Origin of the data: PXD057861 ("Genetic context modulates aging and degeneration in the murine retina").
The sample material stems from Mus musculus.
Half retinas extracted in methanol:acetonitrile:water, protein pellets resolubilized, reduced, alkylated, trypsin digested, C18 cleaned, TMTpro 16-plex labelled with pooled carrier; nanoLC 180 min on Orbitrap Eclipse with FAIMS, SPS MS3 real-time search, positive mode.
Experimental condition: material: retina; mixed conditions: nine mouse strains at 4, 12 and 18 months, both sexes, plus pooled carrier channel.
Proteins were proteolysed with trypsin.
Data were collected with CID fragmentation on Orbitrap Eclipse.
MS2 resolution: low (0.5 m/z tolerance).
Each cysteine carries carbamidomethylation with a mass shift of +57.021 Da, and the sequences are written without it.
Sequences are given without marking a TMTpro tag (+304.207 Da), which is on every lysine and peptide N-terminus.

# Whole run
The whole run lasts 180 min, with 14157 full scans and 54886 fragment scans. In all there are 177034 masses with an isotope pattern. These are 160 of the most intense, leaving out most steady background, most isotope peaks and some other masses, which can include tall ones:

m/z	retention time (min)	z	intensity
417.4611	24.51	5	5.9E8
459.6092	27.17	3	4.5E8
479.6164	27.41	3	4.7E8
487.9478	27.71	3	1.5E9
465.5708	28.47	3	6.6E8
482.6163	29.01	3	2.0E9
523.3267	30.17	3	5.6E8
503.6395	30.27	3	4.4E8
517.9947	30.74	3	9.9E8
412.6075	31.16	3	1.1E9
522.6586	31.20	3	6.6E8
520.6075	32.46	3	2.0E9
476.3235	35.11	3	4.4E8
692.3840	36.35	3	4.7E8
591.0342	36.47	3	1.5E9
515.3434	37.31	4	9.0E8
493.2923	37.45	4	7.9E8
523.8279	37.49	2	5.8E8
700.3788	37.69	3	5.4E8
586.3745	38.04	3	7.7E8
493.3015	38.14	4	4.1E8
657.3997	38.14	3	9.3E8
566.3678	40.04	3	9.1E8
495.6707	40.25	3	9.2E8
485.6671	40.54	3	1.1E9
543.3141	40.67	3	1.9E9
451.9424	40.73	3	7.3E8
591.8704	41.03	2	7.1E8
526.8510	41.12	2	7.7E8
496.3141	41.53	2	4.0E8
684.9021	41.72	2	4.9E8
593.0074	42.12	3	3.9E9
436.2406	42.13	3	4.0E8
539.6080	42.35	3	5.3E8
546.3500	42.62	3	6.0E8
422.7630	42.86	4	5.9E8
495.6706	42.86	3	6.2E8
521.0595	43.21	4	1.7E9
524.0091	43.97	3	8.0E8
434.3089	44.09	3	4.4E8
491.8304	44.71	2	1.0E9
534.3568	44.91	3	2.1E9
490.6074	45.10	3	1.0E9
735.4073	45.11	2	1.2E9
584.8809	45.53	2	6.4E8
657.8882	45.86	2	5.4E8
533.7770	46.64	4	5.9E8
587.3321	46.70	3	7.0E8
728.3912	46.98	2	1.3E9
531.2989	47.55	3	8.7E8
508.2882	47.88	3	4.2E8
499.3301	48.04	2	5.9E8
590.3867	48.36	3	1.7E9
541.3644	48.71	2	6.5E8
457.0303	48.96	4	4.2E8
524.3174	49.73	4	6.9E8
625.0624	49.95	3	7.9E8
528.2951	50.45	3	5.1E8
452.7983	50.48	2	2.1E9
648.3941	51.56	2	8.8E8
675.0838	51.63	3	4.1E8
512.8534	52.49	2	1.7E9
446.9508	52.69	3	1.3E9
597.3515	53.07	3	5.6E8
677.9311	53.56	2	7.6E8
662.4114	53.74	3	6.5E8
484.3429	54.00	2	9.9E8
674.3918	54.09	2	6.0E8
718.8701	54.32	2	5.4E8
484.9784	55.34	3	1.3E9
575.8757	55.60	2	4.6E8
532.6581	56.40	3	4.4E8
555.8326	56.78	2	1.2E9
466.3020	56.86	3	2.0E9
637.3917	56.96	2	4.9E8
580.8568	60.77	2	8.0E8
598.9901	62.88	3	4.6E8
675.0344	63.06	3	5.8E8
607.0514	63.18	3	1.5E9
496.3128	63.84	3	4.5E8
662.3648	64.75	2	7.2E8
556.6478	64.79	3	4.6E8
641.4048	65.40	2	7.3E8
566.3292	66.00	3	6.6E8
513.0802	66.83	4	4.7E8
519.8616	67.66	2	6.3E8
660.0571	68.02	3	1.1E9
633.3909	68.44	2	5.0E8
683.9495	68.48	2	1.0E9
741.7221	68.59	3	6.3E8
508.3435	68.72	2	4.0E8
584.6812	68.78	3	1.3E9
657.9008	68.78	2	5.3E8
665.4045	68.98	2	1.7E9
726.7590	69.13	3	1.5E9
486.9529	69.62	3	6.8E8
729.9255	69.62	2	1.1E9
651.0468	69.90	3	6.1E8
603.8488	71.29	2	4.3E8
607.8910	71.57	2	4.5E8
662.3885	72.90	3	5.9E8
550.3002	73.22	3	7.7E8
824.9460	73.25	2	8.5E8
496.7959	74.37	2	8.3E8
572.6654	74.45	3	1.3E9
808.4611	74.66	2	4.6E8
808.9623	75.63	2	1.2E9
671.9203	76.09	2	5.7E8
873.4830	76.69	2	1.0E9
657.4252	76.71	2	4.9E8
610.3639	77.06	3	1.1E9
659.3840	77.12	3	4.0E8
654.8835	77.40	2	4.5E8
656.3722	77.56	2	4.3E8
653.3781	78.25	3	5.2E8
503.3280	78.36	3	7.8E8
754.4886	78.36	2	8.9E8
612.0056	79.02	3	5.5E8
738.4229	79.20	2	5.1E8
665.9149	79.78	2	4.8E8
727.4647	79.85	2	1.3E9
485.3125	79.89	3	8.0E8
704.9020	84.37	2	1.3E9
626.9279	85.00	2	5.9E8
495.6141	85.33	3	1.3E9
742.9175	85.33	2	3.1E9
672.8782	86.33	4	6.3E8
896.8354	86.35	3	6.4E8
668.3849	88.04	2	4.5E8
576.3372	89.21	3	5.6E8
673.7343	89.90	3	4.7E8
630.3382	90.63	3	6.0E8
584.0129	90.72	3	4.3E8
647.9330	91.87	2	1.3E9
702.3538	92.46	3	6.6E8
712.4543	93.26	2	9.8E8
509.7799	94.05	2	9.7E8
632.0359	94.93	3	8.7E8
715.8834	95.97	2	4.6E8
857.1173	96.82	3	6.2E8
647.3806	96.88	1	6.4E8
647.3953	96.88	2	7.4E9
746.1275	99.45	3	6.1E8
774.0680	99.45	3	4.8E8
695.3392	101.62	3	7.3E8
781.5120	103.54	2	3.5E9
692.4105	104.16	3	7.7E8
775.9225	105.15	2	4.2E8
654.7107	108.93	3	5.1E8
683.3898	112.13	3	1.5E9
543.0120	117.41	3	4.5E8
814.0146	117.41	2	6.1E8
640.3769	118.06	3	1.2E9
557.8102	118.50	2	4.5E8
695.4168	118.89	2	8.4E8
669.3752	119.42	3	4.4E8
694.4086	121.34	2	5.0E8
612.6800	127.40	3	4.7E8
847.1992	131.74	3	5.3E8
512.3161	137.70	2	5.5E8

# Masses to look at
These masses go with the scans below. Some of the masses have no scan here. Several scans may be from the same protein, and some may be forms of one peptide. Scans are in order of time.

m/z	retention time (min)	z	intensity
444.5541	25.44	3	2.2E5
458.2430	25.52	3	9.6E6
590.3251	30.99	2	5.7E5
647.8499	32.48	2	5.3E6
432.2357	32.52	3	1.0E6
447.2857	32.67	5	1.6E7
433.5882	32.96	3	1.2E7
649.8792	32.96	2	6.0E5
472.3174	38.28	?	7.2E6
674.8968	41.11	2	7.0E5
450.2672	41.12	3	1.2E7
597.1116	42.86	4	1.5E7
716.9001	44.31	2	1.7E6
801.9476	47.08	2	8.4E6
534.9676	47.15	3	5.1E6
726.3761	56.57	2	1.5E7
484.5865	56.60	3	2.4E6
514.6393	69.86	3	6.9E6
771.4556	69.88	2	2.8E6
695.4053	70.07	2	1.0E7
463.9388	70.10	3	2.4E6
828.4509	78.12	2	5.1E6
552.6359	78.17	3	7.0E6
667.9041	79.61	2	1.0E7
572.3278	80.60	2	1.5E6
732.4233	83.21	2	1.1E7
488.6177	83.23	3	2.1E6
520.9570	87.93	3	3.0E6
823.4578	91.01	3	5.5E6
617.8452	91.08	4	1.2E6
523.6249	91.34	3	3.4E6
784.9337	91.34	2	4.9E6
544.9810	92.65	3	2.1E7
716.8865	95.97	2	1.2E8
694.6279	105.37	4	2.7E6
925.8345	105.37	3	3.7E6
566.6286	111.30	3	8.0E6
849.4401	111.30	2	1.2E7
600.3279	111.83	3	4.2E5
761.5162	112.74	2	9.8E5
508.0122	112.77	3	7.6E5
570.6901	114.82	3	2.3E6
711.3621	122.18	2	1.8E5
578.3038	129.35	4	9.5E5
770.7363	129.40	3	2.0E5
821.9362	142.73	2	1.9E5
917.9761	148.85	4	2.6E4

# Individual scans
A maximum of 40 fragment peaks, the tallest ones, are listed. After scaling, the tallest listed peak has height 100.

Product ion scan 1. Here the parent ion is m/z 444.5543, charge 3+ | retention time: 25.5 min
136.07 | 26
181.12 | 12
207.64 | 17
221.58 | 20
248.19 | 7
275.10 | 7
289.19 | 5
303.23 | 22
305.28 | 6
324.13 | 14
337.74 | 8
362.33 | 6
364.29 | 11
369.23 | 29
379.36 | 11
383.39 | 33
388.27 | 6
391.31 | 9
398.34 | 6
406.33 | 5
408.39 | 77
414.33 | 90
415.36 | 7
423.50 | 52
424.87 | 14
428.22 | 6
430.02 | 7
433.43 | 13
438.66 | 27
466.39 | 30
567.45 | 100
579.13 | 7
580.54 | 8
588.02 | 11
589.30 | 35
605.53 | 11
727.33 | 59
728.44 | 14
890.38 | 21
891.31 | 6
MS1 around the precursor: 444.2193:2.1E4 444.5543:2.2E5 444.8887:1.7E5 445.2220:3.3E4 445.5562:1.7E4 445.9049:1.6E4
Peptide call: HYCTYQR [99%]
Peak assignments: immonium Y = 136.07, b1++ = 221.58, y2 = 303.23, y5++ = 364.29, b3++ = 383.39, a1 = 414.33, b4-H2O++ = 424.87, prec-H2O+++ = 438.66, y3 = 466.39, y4 = 567.45, b2 = 605.53, y5 = 727.33, y5 iso1 = 728.44, y6 = 890.38, y6 iso1 = 891.31

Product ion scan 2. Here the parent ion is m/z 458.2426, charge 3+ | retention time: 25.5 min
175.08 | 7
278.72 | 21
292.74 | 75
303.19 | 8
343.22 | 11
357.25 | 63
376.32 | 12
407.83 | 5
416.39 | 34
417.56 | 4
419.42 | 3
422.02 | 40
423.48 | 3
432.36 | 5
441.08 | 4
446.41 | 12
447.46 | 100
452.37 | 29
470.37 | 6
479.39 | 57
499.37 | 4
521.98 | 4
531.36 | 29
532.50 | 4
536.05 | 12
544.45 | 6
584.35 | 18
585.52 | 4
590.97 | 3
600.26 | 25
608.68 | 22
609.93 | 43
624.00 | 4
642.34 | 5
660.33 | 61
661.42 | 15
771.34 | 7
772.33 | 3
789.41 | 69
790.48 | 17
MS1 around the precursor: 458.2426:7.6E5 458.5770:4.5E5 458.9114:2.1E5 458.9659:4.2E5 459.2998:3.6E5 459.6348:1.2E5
Peptide call: AAHEEDLQR [99%]
Peak assignments: y1 = 175.08, b3++ = 292.74, y2 = 303.19, b4++ = 357.25, b1 = 376.32, y3 = 416.39, y3 iso1 = 417.56, a2 = 419.42, b5++ = 422.02, b2 = 447.46, prec-H2O+++ = 452.37, b6-H2O++ = 470.37, b6++ = 479.39, y8++ = 499.37, y4 = 531.36, y4 iso1 = 532.50, b7++ = 536.05, b3 = 584.35, b3 iso1 = 585.52, b8-H2O++ = 590.97, b8++ = 600.26, y5-H2O = 642.34, y5 = 660.33, y5 iso1 = 661.42, y6 = 789.41, y6 iso1 = 790.48

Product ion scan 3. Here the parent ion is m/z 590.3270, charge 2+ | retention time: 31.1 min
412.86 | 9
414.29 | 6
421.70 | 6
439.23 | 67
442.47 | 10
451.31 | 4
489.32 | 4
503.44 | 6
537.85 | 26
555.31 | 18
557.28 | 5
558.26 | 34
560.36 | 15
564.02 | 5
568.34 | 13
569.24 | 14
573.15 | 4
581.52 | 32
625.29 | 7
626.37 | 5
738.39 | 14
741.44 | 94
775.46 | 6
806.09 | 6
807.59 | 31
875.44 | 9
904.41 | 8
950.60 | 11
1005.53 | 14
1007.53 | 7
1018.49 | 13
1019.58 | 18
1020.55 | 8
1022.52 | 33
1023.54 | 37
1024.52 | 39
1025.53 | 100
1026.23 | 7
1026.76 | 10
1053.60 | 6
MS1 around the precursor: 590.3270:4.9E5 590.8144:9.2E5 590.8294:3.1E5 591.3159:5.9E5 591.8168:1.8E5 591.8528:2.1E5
Peptide call: HIADTYR [98%]
Peak assignments: a1 = 414.29, b5++ = 421.70, y3 = 439.23, b1 = 442.47, b2 = 555.31, prec-H2O++ = 581.52, y5 = 625.29, b3 = 626.37, y6 = 738.39, b4 = 741.44, b6 = 1005.53

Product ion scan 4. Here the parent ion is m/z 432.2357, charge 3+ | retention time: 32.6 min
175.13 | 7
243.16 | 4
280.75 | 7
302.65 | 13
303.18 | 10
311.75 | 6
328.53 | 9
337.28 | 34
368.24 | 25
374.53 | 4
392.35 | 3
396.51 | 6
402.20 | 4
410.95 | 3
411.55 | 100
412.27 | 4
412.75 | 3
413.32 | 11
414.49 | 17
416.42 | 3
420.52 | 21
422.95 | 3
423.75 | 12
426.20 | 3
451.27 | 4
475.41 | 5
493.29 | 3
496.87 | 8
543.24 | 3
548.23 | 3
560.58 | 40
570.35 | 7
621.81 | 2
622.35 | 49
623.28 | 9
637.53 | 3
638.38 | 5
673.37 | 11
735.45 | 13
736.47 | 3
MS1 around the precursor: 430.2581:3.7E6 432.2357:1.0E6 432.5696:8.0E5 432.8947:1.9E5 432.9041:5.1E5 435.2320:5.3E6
Peptide call: STELEQQR [99%]
Peak assignments: y1 = 175.13, y4++ = 280.75, y2 = 303.18, y5++ = 337.28, b4++ = 368.24, b1 = 392.35, y3-H2O = 413.32, b5-H2O++ = 423.75, b2 = 493.29, b6++ = 496.87, y4-NH3 = 543.24, b7++ = 560.58, b3 = 622.35, b3 iso1 = 623.28, y5 = 673.37, b4 = 735.45, b4 iso1 = 736.47

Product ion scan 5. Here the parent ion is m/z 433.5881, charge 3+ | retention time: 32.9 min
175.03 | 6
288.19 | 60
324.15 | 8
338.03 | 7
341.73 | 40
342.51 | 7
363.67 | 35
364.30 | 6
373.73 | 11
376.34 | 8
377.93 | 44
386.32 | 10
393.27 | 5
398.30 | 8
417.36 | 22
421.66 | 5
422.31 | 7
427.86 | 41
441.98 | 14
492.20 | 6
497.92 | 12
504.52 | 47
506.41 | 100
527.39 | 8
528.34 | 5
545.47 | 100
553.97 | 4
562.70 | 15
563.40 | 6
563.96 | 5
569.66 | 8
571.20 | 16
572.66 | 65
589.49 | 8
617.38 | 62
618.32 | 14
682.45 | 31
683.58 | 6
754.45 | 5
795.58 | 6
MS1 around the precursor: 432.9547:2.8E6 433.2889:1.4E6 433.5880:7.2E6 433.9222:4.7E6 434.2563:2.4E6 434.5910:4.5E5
Peptide call: AQLHQELR [99%]
Peak assignments: y1 = 175.03, y2 = 288.19, y5++ = 341.73, b1 = 376.34, b4++ = 377.93, y6++ = 398.30, y3 = 417.36, prec-H2O+++ = 427.86, b5++ = 441.98, b2 = 504.52, b6++ = 506.41, y4-H2O = 527.39, y4 = 545.47, b7-H2O++ = 553.97, b7++ = 562.70, a3 = 589.49, b3 = 617.38, b3 iso1 = 618.32, y5 = 682.45, y5 iso1 = 683.58, b4 = 754.45, y6 = 795.58

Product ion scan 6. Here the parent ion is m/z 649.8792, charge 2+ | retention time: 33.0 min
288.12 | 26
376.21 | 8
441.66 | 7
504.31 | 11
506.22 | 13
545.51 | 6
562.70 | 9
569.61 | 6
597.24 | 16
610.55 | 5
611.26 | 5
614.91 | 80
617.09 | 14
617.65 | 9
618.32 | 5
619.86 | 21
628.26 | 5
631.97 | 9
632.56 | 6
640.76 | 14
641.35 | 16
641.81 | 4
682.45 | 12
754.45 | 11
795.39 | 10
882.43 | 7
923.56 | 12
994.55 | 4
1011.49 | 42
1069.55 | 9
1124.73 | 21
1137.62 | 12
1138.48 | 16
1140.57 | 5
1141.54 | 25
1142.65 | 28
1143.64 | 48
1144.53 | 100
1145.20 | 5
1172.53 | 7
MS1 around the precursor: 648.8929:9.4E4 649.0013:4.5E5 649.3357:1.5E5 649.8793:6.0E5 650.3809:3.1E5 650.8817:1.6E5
The same neutral mass as scan 5, in a different charge state and at about the same time. The peaks in common include scan 5's b1, b2, b4, b6++, y2, y4, y5 and y6.
Peptide call: AQLHQELR [99%]
Peak assignments: y2 = 288.12, b1 = 376.21, b2 = 504.31, b6++ = 506.22, y4 = 545.51, prec-H2O++ = 640.76, y5 = 682.45, b4 = 754.45, y6 = 795.39, b5 = 882.43, y7 = 923.56, b6-NH3 = 994.55, b6 = 1011.49, b7 = 1124.73

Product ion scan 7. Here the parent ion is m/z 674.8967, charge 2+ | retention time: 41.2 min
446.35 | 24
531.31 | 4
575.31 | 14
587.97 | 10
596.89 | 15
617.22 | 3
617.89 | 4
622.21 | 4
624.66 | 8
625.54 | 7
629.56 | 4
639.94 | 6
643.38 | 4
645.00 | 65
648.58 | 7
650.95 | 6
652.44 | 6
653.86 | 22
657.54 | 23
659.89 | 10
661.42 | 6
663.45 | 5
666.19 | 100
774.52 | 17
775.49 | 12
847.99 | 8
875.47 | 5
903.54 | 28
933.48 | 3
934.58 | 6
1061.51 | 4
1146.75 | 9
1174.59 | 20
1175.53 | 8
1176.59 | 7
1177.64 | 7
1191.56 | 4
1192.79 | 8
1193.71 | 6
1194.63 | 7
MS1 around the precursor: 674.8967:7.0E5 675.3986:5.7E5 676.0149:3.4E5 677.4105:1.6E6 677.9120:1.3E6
Peptide call: LRAEEASLR [98%]
Peak assignments: y4 = 446.35, y5 = 575.31, b8++ = 587.97, prec-H2O++ = 666.19, b4 = 774.52, a5 = 875.47, b5 = 903.54, b7 = 1061.51, a8 = 1146.75, b8 = 1174.59, b8 iso1 = 1175.53

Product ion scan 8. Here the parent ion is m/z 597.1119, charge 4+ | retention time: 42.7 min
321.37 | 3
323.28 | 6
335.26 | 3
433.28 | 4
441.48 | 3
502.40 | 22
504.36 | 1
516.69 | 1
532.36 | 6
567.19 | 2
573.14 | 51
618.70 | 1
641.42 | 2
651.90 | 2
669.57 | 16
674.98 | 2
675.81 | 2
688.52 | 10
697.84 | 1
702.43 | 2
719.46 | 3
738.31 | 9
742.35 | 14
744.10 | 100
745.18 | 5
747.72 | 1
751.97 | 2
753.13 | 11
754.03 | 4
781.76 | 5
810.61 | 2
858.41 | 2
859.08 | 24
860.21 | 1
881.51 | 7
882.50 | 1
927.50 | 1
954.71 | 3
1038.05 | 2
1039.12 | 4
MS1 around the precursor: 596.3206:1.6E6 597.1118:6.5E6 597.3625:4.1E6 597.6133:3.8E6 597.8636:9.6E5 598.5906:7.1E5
Peptide call: no peptide assigned

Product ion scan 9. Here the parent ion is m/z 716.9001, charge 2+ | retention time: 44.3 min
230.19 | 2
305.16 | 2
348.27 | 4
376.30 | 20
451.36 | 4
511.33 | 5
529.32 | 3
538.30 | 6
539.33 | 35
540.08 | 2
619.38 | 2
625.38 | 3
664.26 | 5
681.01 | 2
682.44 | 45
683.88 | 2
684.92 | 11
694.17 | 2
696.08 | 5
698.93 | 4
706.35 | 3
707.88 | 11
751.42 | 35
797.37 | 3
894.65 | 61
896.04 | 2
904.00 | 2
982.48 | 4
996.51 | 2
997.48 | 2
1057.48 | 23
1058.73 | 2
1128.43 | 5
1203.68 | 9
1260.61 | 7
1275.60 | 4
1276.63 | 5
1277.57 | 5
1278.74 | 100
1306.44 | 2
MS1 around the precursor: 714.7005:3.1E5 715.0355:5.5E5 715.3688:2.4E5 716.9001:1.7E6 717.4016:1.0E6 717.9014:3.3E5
Peptide call: AYPDGSSK [99%]
Peak assignments: a1 = 348.27, b1 = 376.30, y1 = 451.36, a2 = 511.33, y7++ = 529.32, y2 = 538.30, b2 = 539.33, y3 = 625.38, y4 = 682.44, prec-H2O++ = 707.88, b4 = 751.42, y5 = 797.37, y6 = 894.65, b7 = 982.48, y7 = 1057.48

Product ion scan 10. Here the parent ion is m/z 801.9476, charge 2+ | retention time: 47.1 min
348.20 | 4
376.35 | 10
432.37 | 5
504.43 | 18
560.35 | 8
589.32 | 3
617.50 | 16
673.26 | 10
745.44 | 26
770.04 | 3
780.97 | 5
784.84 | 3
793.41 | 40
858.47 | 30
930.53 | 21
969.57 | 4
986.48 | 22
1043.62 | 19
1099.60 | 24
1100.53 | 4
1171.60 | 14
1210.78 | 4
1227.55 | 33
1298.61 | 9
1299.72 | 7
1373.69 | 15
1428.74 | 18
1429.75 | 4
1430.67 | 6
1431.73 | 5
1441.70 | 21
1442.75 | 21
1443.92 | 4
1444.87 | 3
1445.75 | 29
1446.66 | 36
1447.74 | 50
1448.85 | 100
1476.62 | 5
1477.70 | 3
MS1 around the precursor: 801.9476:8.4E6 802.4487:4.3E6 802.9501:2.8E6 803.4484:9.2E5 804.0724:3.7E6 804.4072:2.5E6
Peptide call: AQLQGQLQQER [99%]
Peak assignments: a1 = 348.20, b1 = 376.35, y3 = 432.37, b2 = 504.43, y4 = 560.35, a3 = 589.32, b3 = 617.50, y5 = 673.26, b4 = 745.44, prec-H2O++ = 793.41, y7 = 858.47, b6 = 930.53, y8-NH3 = 969.57, y8 = 986.48, b7 = 1043.62, y9 = 1099.60, y9 iso1 = 1100.53, b8 = 1171.60, y10 = 1227.55, b9 = 1299.72, b10 = 1428.74, b10 iso1 = 1429.75

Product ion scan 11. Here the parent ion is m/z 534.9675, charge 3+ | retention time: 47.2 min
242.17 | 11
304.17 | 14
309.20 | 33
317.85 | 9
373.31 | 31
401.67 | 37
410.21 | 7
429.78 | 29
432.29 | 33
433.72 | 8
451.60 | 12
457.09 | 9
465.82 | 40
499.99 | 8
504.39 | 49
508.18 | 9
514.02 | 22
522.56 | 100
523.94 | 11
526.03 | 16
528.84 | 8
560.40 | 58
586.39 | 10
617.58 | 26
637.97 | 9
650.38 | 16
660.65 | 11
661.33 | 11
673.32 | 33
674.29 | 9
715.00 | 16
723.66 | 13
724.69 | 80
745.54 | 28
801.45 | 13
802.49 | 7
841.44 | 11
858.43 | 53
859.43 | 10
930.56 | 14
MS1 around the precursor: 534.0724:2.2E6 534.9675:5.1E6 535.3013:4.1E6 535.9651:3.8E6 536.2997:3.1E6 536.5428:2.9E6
The same neutral mass as scan 10, in a different charge state and at about the same time. Shared peaks include that scan's b2, b3, b4, b6, y3, y4, y5 and y7.
Peptide call: AQLQGQLQQER [99%]
Peak assignments: y2 = 304.17, b3++ = 309.20, b4++ = 373.31, b5++ or y6++ = 401.67, y7++ = 429.78, y3 = 432.29, b6++ = 465.82, b2 = 504.39, b7++ = 522.56, y4 = 560.40, b8++ = 586.39, b3 = 617.58, b9++ = 650.38, y5 = 673.32, y5 iso1 = 674.29, b10++ = 715.00, b4 = 745.54, y6 = 801.45, b5 = 802.49, y7-NH3 = 841.44, y7 = 858.43, y7 iso1 = 859.43, b6 = 930.56

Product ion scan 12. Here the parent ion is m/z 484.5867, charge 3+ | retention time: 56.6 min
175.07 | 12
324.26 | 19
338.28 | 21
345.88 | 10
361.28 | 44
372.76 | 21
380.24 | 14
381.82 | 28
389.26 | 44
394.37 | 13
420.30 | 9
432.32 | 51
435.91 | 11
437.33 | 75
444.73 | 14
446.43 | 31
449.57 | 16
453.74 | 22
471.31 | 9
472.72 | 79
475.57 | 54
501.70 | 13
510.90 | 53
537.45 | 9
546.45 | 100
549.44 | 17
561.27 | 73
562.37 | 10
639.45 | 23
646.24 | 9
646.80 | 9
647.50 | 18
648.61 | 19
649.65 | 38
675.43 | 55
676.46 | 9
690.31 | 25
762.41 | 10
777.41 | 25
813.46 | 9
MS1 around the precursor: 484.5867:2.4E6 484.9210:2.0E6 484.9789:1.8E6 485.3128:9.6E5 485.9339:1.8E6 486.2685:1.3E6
Peptide call: AVAESEEAWR [99%]
Peak assignments: y1 = 175.07, y5++ = 345.88, y2 = 361.28, b5-H2O++ = 372.76, y6-H2O++ = 380.24, b5++ = 381.82, y6++ = 389.26, y3 = 432.32, b6-H2O++ = 437.33, y7-H2O++ = 444.73, b6++ = 446.43, y7++ = 453.74, b7++ = 510.90, b8-H2O++ = 537.45, b3 or b8++ = 546.45, y4 = 561.27, y4 iso1 = 562.37, b9++ = 639.45, a4 = 647.50, b4 = 675.43, b4 iso1 = 676.46, y5 = 690.31, b5 = 762.41, y6 = 777.41

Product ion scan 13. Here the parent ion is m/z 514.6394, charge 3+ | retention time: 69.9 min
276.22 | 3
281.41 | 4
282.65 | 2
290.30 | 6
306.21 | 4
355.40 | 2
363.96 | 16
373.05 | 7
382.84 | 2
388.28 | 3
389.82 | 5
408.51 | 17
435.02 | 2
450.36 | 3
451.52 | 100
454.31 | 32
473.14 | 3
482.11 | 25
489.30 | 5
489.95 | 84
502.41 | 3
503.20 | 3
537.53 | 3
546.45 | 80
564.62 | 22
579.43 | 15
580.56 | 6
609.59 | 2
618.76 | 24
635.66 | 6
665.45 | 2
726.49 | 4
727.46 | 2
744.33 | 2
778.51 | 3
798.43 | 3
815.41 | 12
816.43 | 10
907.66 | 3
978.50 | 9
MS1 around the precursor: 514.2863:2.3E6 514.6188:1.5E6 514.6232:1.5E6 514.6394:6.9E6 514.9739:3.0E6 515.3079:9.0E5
Peptide call: GESSLEALK [99%]
Peak assignments: y4++ = 382.84, y1 = 451.52, b6++ = 454.31, b7++ = 489.95, b8++ = 546.45, y2 = 564.62, y3-NH3 = 618.76, y3 = 635.66, b4 = 665.45, b5 = 778.51, b6 = 907.66, b7 = 978.50

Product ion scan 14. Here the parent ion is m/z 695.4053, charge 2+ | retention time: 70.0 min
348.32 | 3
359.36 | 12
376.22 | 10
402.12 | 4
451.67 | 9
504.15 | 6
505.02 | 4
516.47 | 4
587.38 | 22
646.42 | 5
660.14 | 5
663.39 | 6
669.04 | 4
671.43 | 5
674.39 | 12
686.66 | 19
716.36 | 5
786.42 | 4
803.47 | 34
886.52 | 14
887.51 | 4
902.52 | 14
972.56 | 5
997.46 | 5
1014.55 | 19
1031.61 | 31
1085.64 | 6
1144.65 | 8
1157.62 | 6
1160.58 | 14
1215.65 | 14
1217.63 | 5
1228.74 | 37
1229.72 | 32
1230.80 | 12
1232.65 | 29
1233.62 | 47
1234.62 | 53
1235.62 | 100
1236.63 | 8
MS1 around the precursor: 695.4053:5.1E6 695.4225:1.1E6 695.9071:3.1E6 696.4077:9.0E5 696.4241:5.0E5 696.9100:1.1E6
Peptide call: AQGLEVELAR [99%]
Peak assignments: a1 = 348.32, y3 = 359.36, b1 = 376.22, y5 = 587.38, a4 = 646.42, b4 = 674.39, prec-H2O++ = 686.66, y6 = 716.36, b5-NH3 = 786.42, b5 = 803.47, y8 = 886.52, y8 iso1 = 887.51, b6 = 902.52, y9-NH3 = 997.46, y9 = 1014.55, b7 = 1031.61, b8 = 1144.65, b9 = 1215.65

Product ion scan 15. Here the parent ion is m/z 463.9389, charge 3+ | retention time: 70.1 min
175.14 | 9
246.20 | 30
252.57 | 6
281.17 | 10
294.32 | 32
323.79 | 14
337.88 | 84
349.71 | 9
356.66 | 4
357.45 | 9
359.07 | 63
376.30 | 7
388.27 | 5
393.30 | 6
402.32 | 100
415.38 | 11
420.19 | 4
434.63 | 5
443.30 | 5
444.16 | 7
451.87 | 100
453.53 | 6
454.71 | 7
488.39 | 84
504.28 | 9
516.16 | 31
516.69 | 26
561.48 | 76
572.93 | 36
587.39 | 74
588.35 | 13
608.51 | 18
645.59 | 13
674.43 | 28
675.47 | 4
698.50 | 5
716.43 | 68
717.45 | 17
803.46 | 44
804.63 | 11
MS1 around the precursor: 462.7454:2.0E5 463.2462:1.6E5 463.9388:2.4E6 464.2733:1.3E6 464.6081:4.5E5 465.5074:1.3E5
Same neutral mass as scan 14, in a different charge state and at about the same time. Shared peaks include that scan's b1, b4, b5, y5 and y6.
Peptide call: AQGLEVELAR [99%]
Peak assignments: y1 = 175.14, y2 = 246.20, b3++ = 281.17, y5++ = 294.32, b4++ = 337.88, y6-H2O++ = 349.71, y6++ = 359.07, b1 = 376.30, b5-H2O++ = 393.30, b5++ = 402.32, y7++ = 415.38, b6++ = 451.87, y4 = 488.39, b2 = 504.28, b7++ = 516.16, b3 = 561.48, b8++ = 572.93, y5 = 587.39, y5 iso1 = 588.35, b9++ = 608.51, b4 = 674.43, b4 iso1 = 675.47, y6-H2O = 698.50, y6 = 716.43, y6 iso1 = 717.45, b5 = 803.46, b5 iso1 = 804.63

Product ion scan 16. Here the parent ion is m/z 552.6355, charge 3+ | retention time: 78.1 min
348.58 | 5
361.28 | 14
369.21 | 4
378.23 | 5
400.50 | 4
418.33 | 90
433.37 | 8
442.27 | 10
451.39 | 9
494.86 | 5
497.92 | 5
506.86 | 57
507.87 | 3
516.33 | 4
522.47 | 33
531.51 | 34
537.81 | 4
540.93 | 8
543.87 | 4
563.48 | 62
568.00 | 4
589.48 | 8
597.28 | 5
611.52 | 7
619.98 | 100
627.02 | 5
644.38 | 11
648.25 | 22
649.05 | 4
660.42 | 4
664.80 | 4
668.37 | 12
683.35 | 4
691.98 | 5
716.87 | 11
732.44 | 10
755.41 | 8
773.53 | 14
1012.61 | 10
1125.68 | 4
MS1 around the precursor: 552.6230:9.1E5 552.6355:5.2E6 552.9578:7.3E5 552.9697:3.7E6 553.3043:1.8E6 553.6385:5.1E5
Peptide call: YEASQELLGSVR [99%]
Peak assignments: y3 = 361.28, y4 = 418.33, y8-H2O++ or b5++ = 442.27, y8++ = 451.39, y9++ = 494.86, b6-H2O++ = 497.92, b6++ = 506.86, y5 = 531.51, b7++ = 563.48, b2 = 597.28, b8++ = 619.98, y6 = 644.38, b9++ = 648.25, b3 = 668.37, b10++ = 691.98, b11-H2O++ = 732.44, b4 = 755.41, y7 = 773.53, b6 = 1012.61, b7 = 1125.68

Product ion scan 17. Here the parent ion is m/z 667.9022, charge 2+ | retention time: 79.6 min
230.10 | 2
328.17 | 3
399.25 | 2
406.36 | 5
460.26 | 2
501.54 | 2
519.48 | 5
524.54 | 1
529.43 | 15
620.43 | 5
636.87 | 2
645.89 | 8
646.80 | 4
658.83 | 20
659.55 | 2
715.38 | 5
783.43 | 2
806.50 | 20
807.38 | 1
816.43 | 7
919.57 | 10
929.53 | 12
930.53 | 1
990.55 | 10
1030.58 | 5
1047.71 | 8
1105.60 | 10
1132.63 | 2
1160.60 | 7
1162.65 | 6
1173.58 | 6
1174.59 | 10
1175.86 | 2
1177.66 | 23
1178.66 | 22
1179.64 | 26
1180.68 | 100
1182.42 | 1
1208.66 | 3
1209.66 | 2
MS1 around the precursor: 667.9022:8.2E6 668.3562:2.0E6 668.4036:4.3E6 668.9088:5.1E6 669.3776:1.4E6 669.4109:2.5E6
Peptide call: TLTGELAGLR [99%]
Peak assignments: y3-NH3 = 328.17, b1 = 406.36, b2 = 519.48, y5 = 529.43, b3 = 620.43, prec-H2O++ = 658.83, y7 = 715.38, b5 = 806.50, b5 iso1 = 807.38, y8 = 816.43, b6 = 919.57, y9 = 929.53, y9 iso1 = 930.53, b7 = 990.55, b8-NH3 = 1030.58, b8 = 1047.71, b9 = 1160.60

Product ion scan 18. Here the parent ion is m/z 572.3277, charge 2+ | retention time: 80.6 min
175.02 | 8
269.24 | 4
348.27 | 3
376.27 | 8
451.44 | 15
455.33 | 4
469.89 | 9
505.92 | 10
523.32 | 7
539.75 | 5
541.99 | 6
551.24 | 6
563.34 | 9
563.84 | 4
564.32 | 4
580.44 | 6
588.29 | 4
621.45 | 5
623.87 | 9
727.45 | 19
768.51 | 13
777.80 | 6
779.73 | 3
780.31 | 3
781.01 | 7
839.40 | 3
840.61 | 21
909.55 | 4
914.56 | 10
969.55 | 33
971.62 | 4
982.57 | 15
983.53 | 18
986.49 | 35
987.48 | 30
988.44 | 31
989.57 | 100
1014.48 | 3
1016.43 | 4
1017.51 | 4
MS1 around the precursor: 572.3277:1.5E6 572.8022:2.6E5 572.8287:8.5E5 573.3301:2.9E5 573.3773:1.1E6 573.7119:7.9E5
Peptide call: AFGFIER [99%]
Peak assignments: y1 = 175.02, a1 = 348.27, b1 = 376.27, b2 = 523.32, prec-H2O++ = 563.34, b3 = 580.44, y5 = 621.45, b4 = 727.45, y6 = 768.51, b5 = 840.61, b6 = 969.55

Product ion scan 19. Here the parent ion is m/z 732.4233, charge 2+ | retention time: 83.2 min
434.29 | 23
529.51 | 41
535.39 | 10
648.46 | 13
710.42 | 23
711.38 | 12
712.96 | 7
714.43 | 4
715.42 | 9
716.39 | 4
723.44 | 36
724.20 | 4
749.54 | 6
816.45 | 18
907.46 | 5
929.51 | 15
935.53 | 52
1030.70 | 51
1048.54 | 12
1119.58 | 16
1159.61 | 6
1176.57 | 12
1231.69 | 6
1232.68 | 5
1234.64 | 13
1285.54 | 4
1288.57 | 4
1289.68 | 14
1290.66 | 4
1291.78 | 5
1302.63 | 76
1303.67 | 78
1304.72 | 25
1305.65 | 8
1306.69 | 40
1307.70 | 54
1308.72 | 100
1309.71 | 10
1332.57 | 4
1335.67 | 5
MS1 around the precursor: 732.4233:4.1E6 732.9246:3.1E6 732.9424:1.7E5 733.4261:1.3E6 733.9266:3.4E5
Compared with scan 17, this peptide measures about 129.04 Da heavier. The peaks in common include scan 17's y5, y7, y8 and y9. Moved by the same mass: scan 17's b1 to 535.39 (b2 here), b2 to 648.46 (b3 here), b3 to 749.54 (b4 here), b5 to 935.53 (b6 here), b6 to 1048.54 (b7 here).
Peptide call: ETLTGELAGLR [99%]
Peak assignments: b1 = 434.29, y5 = 529.51, b2 = 535.39, b3 = 648.46, y7 = 715.42, y7 iso1 = 716.39, prec-H2O++ = 723.44, b4 = 749.54, y8 = 816.45, a6 = 907.46, y9 = 929.51, b6 = 935.53, y10 = 1030.70, b7 = 1048.54, b8 = 1119.58, b9-NH3 = 1159.61, b9 = 1176.57, b10 = 1289.68, b10 iso1 = 1290.66

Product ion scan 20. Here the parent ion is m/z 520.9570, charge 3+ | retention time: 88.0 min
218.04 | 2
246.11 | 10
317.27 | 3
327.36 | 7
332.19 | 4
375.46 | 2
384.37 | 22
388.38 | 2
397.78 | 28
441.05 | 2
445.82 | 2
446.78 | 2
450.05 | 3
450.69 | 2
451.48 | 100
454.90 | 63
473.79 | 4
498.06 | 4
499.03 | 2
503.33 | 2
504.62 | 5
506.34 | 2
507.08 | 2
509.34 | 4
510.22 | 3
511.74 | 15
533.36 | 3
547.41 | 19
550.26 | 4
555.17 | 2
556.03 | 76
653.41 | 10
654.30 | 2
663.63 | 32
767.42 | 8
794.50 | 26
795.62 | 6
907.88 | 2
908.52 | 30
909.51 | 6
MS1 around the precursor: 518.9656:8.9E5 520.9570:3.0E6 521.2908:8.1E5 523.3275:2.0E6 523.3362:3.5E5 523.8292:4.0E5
Peptide call: MNLMNMAK [99%]
Peak assignments: y3++ = 327.36, y4++ = 384.37, b4++ = 397.78, y5++ = 450.05, y1 = 451.48, b5++ = 454.90, b6-H2O++ or b6-NH3++ = 511.74, b2-NH3 = 533.36, b2 = 550.26, b7++ = 556.03, y3 = 653.41, y3 iso1 = 654.30, b3 = 663.63, y4 = 767.42, b4 = 794.50, b4 iso1 = 795.62, b5 = 908.52, b5 iso1 = 909.51

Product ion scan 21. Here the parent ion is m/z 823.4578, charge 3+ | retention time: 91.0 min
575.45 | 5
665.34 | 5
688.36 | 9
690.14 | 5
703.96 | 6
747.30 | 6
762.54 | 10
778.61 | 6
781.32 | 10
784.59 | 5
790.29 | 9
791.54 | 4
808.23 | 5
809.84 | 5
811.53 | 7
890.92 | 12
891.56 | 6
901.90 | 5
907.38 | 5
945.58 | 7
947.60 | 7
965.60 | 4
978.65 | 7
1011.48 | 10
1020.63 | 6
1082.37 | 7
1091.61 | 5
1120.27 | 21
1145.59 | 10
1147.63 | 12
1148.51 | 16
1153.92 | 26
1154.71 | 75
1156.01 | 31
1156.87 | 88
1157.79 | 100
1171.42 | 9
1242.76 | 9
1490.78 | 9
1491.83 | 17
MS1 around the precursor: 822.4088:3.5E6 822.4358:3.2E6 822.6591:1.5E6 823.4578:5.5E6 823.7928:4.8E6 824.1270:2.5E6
Against scan 13, this peptide measures about 926.46 Da heavier. Recurring here: scan 13's b4, b5, b6 and b7. Shifted by that mass: that scan's y2 to 1490.78 (y10 here).
Peptide call: GESSLEALKQELQGSQR [90%]
Peak assignments: y5 = 575.45, b4 = 665.34, y6 = 688.36, b9++ = 762.54, b5 = 778.61, y11++ = 781.32, b11++ = 890.92, b6 = 907.38, y8 = 945.58, b12++ = 947.60, b7 = 978.65, b13++ = 1011.48, b8 = 1091.61, b16++ = 1147.63, y10 = 1490.78

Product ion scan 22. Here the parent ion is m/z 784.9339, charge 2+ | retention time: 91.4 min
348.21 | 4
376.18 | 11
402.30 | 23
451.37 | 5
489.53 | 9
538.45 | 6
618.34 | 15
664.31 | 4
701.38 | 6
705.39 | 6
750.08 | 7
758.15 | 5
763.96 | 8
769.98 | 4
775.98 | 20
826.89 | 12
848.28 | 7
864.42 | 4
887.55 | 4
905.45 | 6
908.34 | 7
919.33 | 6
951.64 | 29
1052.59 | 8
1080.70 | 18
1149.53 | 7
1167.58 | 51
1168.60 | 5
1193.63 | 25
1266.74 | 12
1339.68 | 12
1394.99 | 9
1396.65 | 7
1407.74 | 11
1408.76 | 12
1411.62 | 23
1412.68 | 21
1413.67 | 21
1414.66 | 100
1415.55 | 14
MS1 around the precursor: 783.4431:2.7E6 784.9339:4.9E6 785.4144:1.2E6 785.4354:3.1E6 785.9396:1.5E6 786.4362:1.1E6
Peptide call: ALESSLFDVQR [99%]
Peak assignments: a1 = 348.21, b1 = 376.18, y3 = 402.30, b2 = 489.53, b3 = 618.34, y5 = 664.31, b4 = 705.39, prec-H2O++ = 775.98, y7 = 864.42, b6-H2O = 887.55, b6 = 905.45, y8 = 951.64, b7 = 1052.59, y9 = 1080.70, b8-H2O = 1149.53, b8 = 1167.58, b8 iso1 = 1168.60, y10 = 1193.63, b9 = 1266.74, b10 = 1394.99

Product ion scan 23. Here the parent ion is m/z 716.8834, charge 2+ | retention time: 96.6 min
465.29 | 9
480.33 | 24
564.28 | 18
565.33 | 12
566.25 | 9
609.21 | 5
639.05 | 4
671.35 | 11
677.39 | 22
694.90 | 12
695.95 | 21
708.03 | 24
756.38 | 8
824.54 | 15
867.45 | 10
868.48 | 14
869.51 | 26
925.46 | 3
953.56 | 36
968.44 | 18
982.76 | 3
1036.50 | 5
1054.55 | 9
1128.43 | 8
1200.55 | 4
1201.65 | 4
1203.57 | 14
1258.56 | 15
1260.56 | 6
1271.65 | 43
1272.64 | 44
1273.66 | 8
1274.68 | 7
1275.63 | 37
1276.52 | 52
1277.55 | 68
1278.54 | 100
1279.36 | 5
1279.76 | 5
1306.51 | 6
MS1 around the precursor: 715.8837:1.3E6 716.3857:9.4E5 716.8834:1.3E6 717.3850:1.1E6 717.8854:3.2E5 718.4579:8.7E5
Peptide call: CVLFETFGR [99%]
Peak assignments: b1 = 465.29, y4 = 480.33, b2 = 564.28, y5 = 609.21, b3 = 677.39, prec-H2O++ = 708.03, y6 = 756.38, b4 = 824.54, y7 = 869.51, a5 = 925.46, b5 = 953.56, y8 = 968.44, b6-H2O = 1036.50, b6 = 1054.55, b7 = 1201.65, b8 = 1258.56

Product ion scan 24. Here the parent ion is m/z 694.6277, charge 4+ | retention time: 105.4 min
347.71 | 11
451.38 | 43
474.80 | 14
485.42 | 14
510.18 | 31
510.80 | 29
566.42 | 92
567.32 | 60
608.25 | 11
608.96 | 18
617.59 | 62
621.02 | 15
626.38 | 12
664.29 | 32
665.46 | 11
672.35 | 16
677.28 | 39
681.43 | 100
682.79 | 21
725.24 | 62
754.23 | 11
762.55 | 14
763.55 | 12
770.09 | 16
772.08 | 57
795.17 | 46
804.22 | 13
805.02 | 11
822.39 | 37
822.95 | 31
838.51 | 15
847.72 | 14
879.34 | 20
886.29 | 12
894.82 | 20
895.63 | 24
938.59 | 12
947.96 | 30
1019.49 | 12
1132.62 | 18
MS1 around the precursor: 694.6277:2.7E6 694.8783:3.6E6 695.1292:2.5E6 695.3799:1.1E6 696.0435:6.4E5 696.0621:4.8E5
Peptide call: VQSLTDALTQSSASLSSTQDK [99%]
Peak assignments: y3++ = 347.71, y1 = 451.38, y6++ = 485.42, y2 = 566.42, b9++ = 617.59, y9++ = 621.02, y10++ = 664.29, b10-H2O++ = 672.35, b10++ = 681.43, b11++ = 725.24, y12++ = 772.08, b13-H2O++ or y4 = 795.17, b13++ = 804.22, y13++ = 822.39, b14-H2O++ = 838.51, b14++ = 847.72, y14++ = 879.34, b16-H2O++ = 938.59, b16++ = 947.96, b7 = 1019.49, b8 = 1132.62

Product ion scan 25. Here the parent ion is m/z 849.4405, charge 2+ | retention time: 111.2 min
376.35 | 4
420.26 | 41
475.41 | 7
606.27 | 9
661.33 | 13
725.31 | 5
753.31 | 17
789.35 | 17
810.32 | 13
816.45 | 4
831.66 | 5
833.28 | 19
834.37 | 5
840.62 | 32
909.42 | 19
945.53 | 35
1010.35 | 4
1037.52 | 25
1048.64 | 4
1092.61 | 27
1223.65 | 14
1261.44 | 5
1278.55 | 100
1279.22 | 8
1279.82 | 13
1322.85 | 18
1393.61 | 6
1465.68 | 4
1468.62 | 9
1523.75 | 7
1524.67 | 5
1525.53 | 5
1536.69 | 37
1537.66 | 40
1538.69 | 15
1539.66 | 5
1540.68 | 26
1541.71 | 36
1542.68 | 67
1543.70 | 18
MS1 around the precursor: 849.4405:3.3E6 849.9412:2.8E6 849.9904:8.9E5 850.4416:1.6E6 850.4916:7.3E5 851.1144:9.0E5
Peptide call: DWFGVQWVSNR [99%]
Peak assignments: y3 = 376.35, b1 = 420.26, y4 = 475.41, b2 = 606.27, y5 = 661.33, a3 = 725.31, b3 = 753.31, y6 = 789.35, b4 = 810.32, prec-H2O++ = 840.62, b5 = 909.42, y8 = 945.53, b6 = 1037.52, y9 = 1092.61, b7 = 1223.65, y10-NH3 = 1261.44, y10 = 1278.55, b8 = 1322.85, b10 = 1523.75, b10 iso1 = 1524.67

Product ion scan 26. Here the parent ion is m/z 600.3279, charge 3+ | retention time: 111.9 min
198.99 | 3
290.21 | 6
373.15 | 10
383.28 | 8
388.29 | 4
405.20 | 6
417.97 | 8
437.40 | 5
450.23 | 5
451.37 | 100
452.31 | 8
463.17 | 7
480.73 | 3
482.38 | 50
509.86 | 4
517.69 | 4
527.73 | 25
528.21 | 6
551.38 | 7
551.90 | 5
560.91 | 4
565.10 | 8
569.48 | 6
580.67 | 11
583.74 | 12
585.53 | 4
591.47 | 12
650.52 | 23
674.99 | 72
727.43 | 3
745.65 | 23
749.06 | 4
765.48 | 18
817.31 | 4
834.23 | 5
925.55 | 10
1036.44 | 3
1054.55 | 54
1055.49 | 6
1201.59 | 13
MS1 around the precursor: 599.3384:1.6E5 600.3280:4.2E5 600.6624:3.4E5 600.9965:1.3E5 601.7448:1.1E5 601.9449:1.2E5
Peptide call: FVVDCEFFK [99%]
Peak assignments: y3++ = 373.15, b4++ = 383.28, y1 = 451.37, b1 = 452.31, b5++ = 463.17, y5++ = 517.69, b6++ = 527.73, b2 = 551.38, b3 = 650.52, b8++ = 674.99, y3-H2O = 727.43, y3 = 745.65, b4 = 765.48, b5 = 925.55, b6-H2O = 1036.44, b6 = 1054.55, b6 iso1 = 1055.49, b7 = 1201.59

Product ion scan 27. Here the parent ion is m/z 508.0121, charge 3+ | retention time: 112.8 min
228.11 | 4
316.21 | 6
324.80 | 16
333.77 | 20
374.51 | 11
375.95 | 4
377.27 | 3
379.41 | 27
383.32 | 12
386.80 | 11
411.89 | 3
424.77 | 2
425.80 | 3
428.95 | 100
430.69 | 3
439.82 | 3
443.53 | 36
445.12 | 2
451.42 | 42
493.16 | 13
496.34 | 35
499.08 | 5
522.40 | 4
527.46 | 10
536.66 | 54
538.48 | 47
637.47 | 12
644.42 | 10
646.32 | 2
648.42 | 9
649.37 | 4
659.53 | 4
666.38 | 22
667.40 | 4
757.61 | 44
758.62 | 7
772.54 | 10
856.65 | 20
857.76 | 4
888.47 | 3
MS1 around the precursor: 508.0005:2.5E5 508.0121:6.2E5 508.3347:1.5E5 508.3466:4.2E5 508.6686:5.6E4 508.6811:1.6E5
Peptide call: LLLLVQSK [99%]
Peak assignments: y3++ = 333.77, y4-H2O++ = 374.51, b4++ = 379.41, y4++ = 383.32, b5++ = 428.95, y5++ = 439.82, y1 = 451.42, b6++ = 493.16, y6++ = 496.34, b7-H2O++ = 527.46, b7++ = 536.66, y2 = 538.48, b3 = 644.42, y3-H2O = 648.42, y3 = 666.38, y3 iso1 = 667.40, b4 = 757.61, b4 iso1 = 758.62, b5 = 856.65, b5 iso1 = 857.76

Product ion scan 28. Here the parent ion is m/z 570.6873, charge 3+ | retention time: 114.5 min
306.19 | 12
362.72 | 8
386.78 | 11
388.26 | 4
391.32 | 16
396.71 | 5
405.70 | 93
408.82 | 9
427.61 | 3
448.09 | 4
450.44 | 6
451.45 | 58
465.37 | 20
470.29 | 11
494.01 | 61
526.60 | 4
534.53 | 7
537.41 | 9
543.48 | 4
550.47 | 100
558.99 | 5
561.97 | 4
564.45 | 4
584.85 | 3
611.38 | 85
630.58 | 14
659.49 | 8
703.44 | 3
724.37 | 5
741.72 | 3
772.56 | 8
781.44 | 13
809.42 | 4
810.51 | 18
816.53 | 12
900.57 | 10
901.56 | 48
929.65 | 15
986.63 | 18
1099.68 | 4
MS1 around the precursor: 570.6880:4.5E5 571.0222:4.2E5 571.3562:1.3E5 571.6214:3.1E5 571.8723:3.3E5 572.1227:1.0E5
Peptide call: ALVDIIGICK [99%]
Peak assignments: y2++ = 306.19, y3++ = 362.72, y4++ = 391.32, b5++ = 408.82, y5++ = 448.09, y1 = 451.45, b6++ = 465.37, b7++ = 494.01, b8++ = 550.47, y7++ = 561.97, y2 = 611.38, b9++ = 630.58, b4 = 703.44, y3 = 724.37, y4 = 781.44, b5 = 816.53, b6 = 929.65, b7 = 986.63, b8 = 1099.68

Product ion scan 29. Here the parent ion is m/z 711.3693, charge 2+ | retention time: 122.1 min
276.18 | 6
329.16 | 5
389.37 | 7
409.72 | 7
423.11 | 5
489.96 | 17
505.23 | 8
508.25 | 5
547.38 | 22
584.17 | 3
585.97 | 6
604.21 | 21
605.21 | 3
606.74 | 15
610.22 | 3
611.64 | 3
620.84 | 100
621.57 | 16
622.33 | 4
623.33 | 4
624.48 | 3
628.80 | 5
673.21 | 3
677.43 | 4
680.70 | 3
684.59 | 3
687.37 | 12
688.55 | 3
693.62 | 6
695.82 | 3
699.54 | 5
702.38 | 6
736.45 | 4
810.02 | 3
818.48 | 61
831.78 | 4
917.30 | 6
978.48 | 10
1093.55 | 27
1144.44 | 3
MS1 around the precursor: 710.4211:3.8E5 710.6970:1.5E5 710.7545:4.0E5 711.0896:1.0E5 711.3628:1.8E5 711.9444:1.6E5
Peptide call: SITVICDFY [99%]
Peak assignments: y2 = 329.16, b2 = 505.23, y4 = 604.21, y4 iso1 = 605.21, a4 = 677.43, b4-H2O = 687.37, b4-H2O iso1 = 688.55, prec-H2O++ = 702.38, b5 = 818.48, y7 = 917.30, b6 = 978.48, b7 = 1093.55

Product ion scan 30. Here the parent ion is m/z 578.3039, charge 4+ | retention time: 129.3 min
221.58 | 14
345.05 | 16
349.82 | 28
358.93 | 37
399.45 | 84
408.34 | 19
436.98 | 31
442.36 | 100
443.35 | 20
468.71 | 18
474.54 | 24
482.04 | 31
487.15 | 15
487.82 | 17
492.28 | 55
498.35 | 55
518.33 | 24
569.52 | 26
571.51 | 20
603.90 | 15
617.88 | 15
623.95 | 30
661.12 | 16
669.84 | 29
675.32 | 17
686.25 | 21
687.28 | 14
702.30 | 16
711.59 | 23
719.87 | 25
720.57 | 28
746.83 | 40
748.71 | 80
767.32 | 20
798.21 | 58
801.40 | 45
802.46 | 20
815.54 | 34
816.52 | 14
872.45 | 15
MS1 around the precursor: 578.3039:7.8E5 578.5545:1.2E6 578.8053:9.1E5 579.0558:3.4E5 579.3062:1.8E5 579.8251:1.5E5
Peptide call: VNPTVFFDITADDEPLGR [99%]
Peak assignments: b4++ = 358.93, y8++ = 436.98, y4 = 442.36, y4 iso1 = 443.35, y9++ = 487.15, b2 = 518.33, y12++ = 675.32, y6 = 686.25, b10++ = 719.87, y13++ = 748.71, y14++ = 798.21, y7 = 801.40, y7 iso1 = 802.46, b5 = 815.54, b5 iso1 = 816.52, y8 = 872.45

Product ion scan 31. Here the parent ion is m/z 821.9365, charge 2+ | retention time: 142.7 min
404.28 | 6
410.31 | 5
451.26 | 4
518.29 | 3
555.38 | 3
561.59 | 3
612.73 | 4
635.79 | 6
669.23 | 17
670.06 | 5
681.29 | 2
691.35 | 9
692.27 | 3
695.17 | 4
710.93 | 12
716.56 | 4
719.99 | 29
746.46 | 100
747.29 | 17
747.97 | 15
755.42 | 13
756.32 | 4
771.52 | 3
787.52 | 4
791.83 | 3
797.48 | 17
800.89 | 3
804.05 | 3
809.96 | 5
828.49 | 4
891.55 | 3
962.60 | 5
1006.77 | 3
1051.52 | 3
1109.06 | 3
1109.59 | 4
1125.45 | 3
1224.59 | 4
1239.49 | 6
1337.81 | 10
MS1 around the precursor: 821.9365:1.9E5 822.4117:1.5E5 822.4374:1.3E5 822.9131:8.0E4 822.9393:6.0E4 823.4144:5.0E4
Peptide call: VNPTVFFDITAD [99%]
Peak assignments: b1 = 404.28, b2 = 518.29, y6 = 681.29, b4 = 716.56, a5 = 787.52, b5-H2O = 797.48, y7 = 828.49, b6 = 962.60, b7 = 1109.59, y10 = 1125.45, b8 = 1224.59, y11 = 1239.49, b9 = 1337.81

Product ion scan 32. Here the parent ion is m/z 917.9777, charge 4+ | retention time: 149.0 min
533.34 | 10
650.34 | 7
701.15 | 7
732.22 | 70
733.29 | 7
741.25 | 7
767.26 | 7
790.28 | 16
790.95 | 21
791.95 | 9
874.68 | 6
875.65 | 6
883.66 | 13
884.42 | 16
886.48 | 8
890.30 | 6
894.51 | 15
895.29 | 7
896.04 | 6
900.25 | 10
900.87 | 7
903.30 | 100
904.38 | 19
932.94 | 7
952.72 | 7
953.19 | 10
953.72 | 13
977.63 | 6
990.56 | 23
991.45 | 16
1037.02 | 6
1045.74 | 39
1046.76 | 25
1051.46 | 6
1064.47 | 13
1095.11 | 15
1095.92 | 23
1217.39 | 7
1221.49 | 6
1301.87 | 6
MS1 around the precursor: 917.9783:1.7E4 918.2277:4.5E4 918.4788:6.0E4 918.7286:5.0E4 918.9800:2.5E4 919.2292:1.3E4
Peptide call: PSDLLCPETYVWVPIEQCLPSLDNSK [90%]
Peak assignments: y4 = 767.26, b11++ = 790.28, y13++ = 903.30, b13++ = 932.94, y14++ = 952.72, b6 = 990.56, b6 iso1 = 991.45, y15++ = 1045.74, y7 = 1064.47, y16++ = 1095.11

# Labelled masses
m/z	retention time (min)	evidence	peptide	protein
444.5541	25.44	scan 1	HYCTYQR	Arhgap26
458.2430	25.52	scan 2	AAHEEDLQR	Crocc
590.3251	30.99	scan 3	HIADTYR	Hsdl1
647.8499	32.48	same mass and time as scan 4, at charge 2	STELEQQR	Crocc
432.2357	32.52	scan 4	STELEQQR	Crocc
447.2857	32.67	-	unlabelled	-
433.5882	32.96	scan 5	AQLHQELR	Crocc
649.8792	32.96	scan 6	AQLHQELR	Crocc
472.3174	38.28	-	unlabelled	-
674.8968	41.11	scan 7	LRAEEASLR	Crocc
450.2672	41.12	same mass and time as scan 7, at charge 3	LRAEEASLR	Crocc
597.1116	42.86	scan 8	unlabelled	-
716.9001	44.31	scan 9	AYPDGSSK	Smu1
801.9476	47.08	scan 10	AQLQGQLQQER	Crocc
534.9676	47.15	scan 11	AQLQGQLQQER	Crocc
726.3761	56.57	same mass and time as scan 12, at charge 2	AVAESEEAWR	Crocc
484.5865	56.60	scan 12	AVAESEEAWR	Crocc
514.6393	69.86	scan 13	GESSLEALK	Crocc
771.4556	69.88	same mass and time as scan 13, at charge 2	GESSLEALK	Crocc
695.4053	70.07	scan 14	AQGLEVELAR	Crocc
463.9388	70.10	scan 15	AQGLEVELAR	Crocc
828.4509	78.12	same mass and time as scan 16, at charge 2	YEASQELLGSVR	Crocc
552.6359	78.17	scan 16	YEASQELLGSVR	Crocc
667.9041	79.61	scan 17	TLTGELAGLR	Crocc
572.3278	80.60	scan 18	AFGFIER	Csde1
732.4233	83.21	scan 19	ETLTGELAGLR	Crocc
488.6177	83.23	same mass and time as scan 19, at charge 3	ETLTGELAGLR	Crocc
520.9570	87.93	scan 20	MNLMNMAK	Rufy3
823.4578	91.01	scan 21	GESSLEALKQELQGSQR	Crocc
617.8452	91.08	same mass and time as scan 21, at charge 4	GESSLEALKQELQGSQR	Crocc
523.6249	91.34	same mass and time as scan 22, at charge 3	ALESSLFDVQR	Crocc
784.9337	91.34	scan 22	ALESSLFDVQR	Crocc
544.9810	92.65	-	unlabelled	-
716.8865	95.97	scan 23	CVLFETFGR	Dus3l
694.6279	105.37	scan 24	VQSLTDALTQSSASLSSTQDK	Crocc
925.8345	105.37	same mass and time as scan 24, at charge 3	VQSLTDALTQSSASLSSTQDK	Crocc
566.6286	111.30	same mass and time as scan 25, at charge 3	DWFGVQWVSNR	Rom1
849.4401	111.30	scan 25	DWFGVQWVSNR	Rom1
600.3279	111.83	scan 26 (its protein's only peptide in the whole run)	FVVDCEFFK	Pgap1 (rests on one peptide)
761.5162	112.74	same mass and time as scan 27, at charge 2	LLLLVQSK	Nol3
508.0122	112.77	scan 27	LLLLVQSK	Nol3
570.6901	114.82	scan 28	ALVDIIGICK	Rpa1
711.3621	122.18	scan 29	SITVICDFY	Hsdl1
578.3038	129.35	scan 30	VNPTVFFDITADDEPLGR	Ppia
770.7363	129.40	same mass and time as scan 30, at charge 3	VNPTVFFDITADDEPLGR	Ppia
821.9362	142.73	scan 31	VNPTVFFDITAD	Ppia
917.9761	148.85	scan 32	PSDLLCPETYVWVPIEQCLPSLDNSK	Ate1

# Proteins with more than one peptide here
- Scans 2, 4, 5, 6, 7, 10, 11, 12, 13, 14, 15, 16, 17, 19, 21, 22 and 24: 14 peptides of Rootletin (Crocc, Q8CJ40). These scans cover residues 200-207, 543-554, 728-736, 909-919, 943-953, 990-998, 1015-1025, 1335-1351, 1413-1422, 1552-1561, 1721-1741 and 1987-1994 of its 2009 residues.
- Scans 3 and 29: 2 peptides of Inactive hydroxysteroid dehydrogenase-like protein 1 (Hsdl1, Q8BTX9). These scans cover residues 37-45 and 110-116 of its 330 residues.
- Scans 30 and 31: 2 peptides of Peptidyl-prolyl cis-trans isomerase A (Ppia, P17742). These scans cover residues 2-19 of its 164 residues.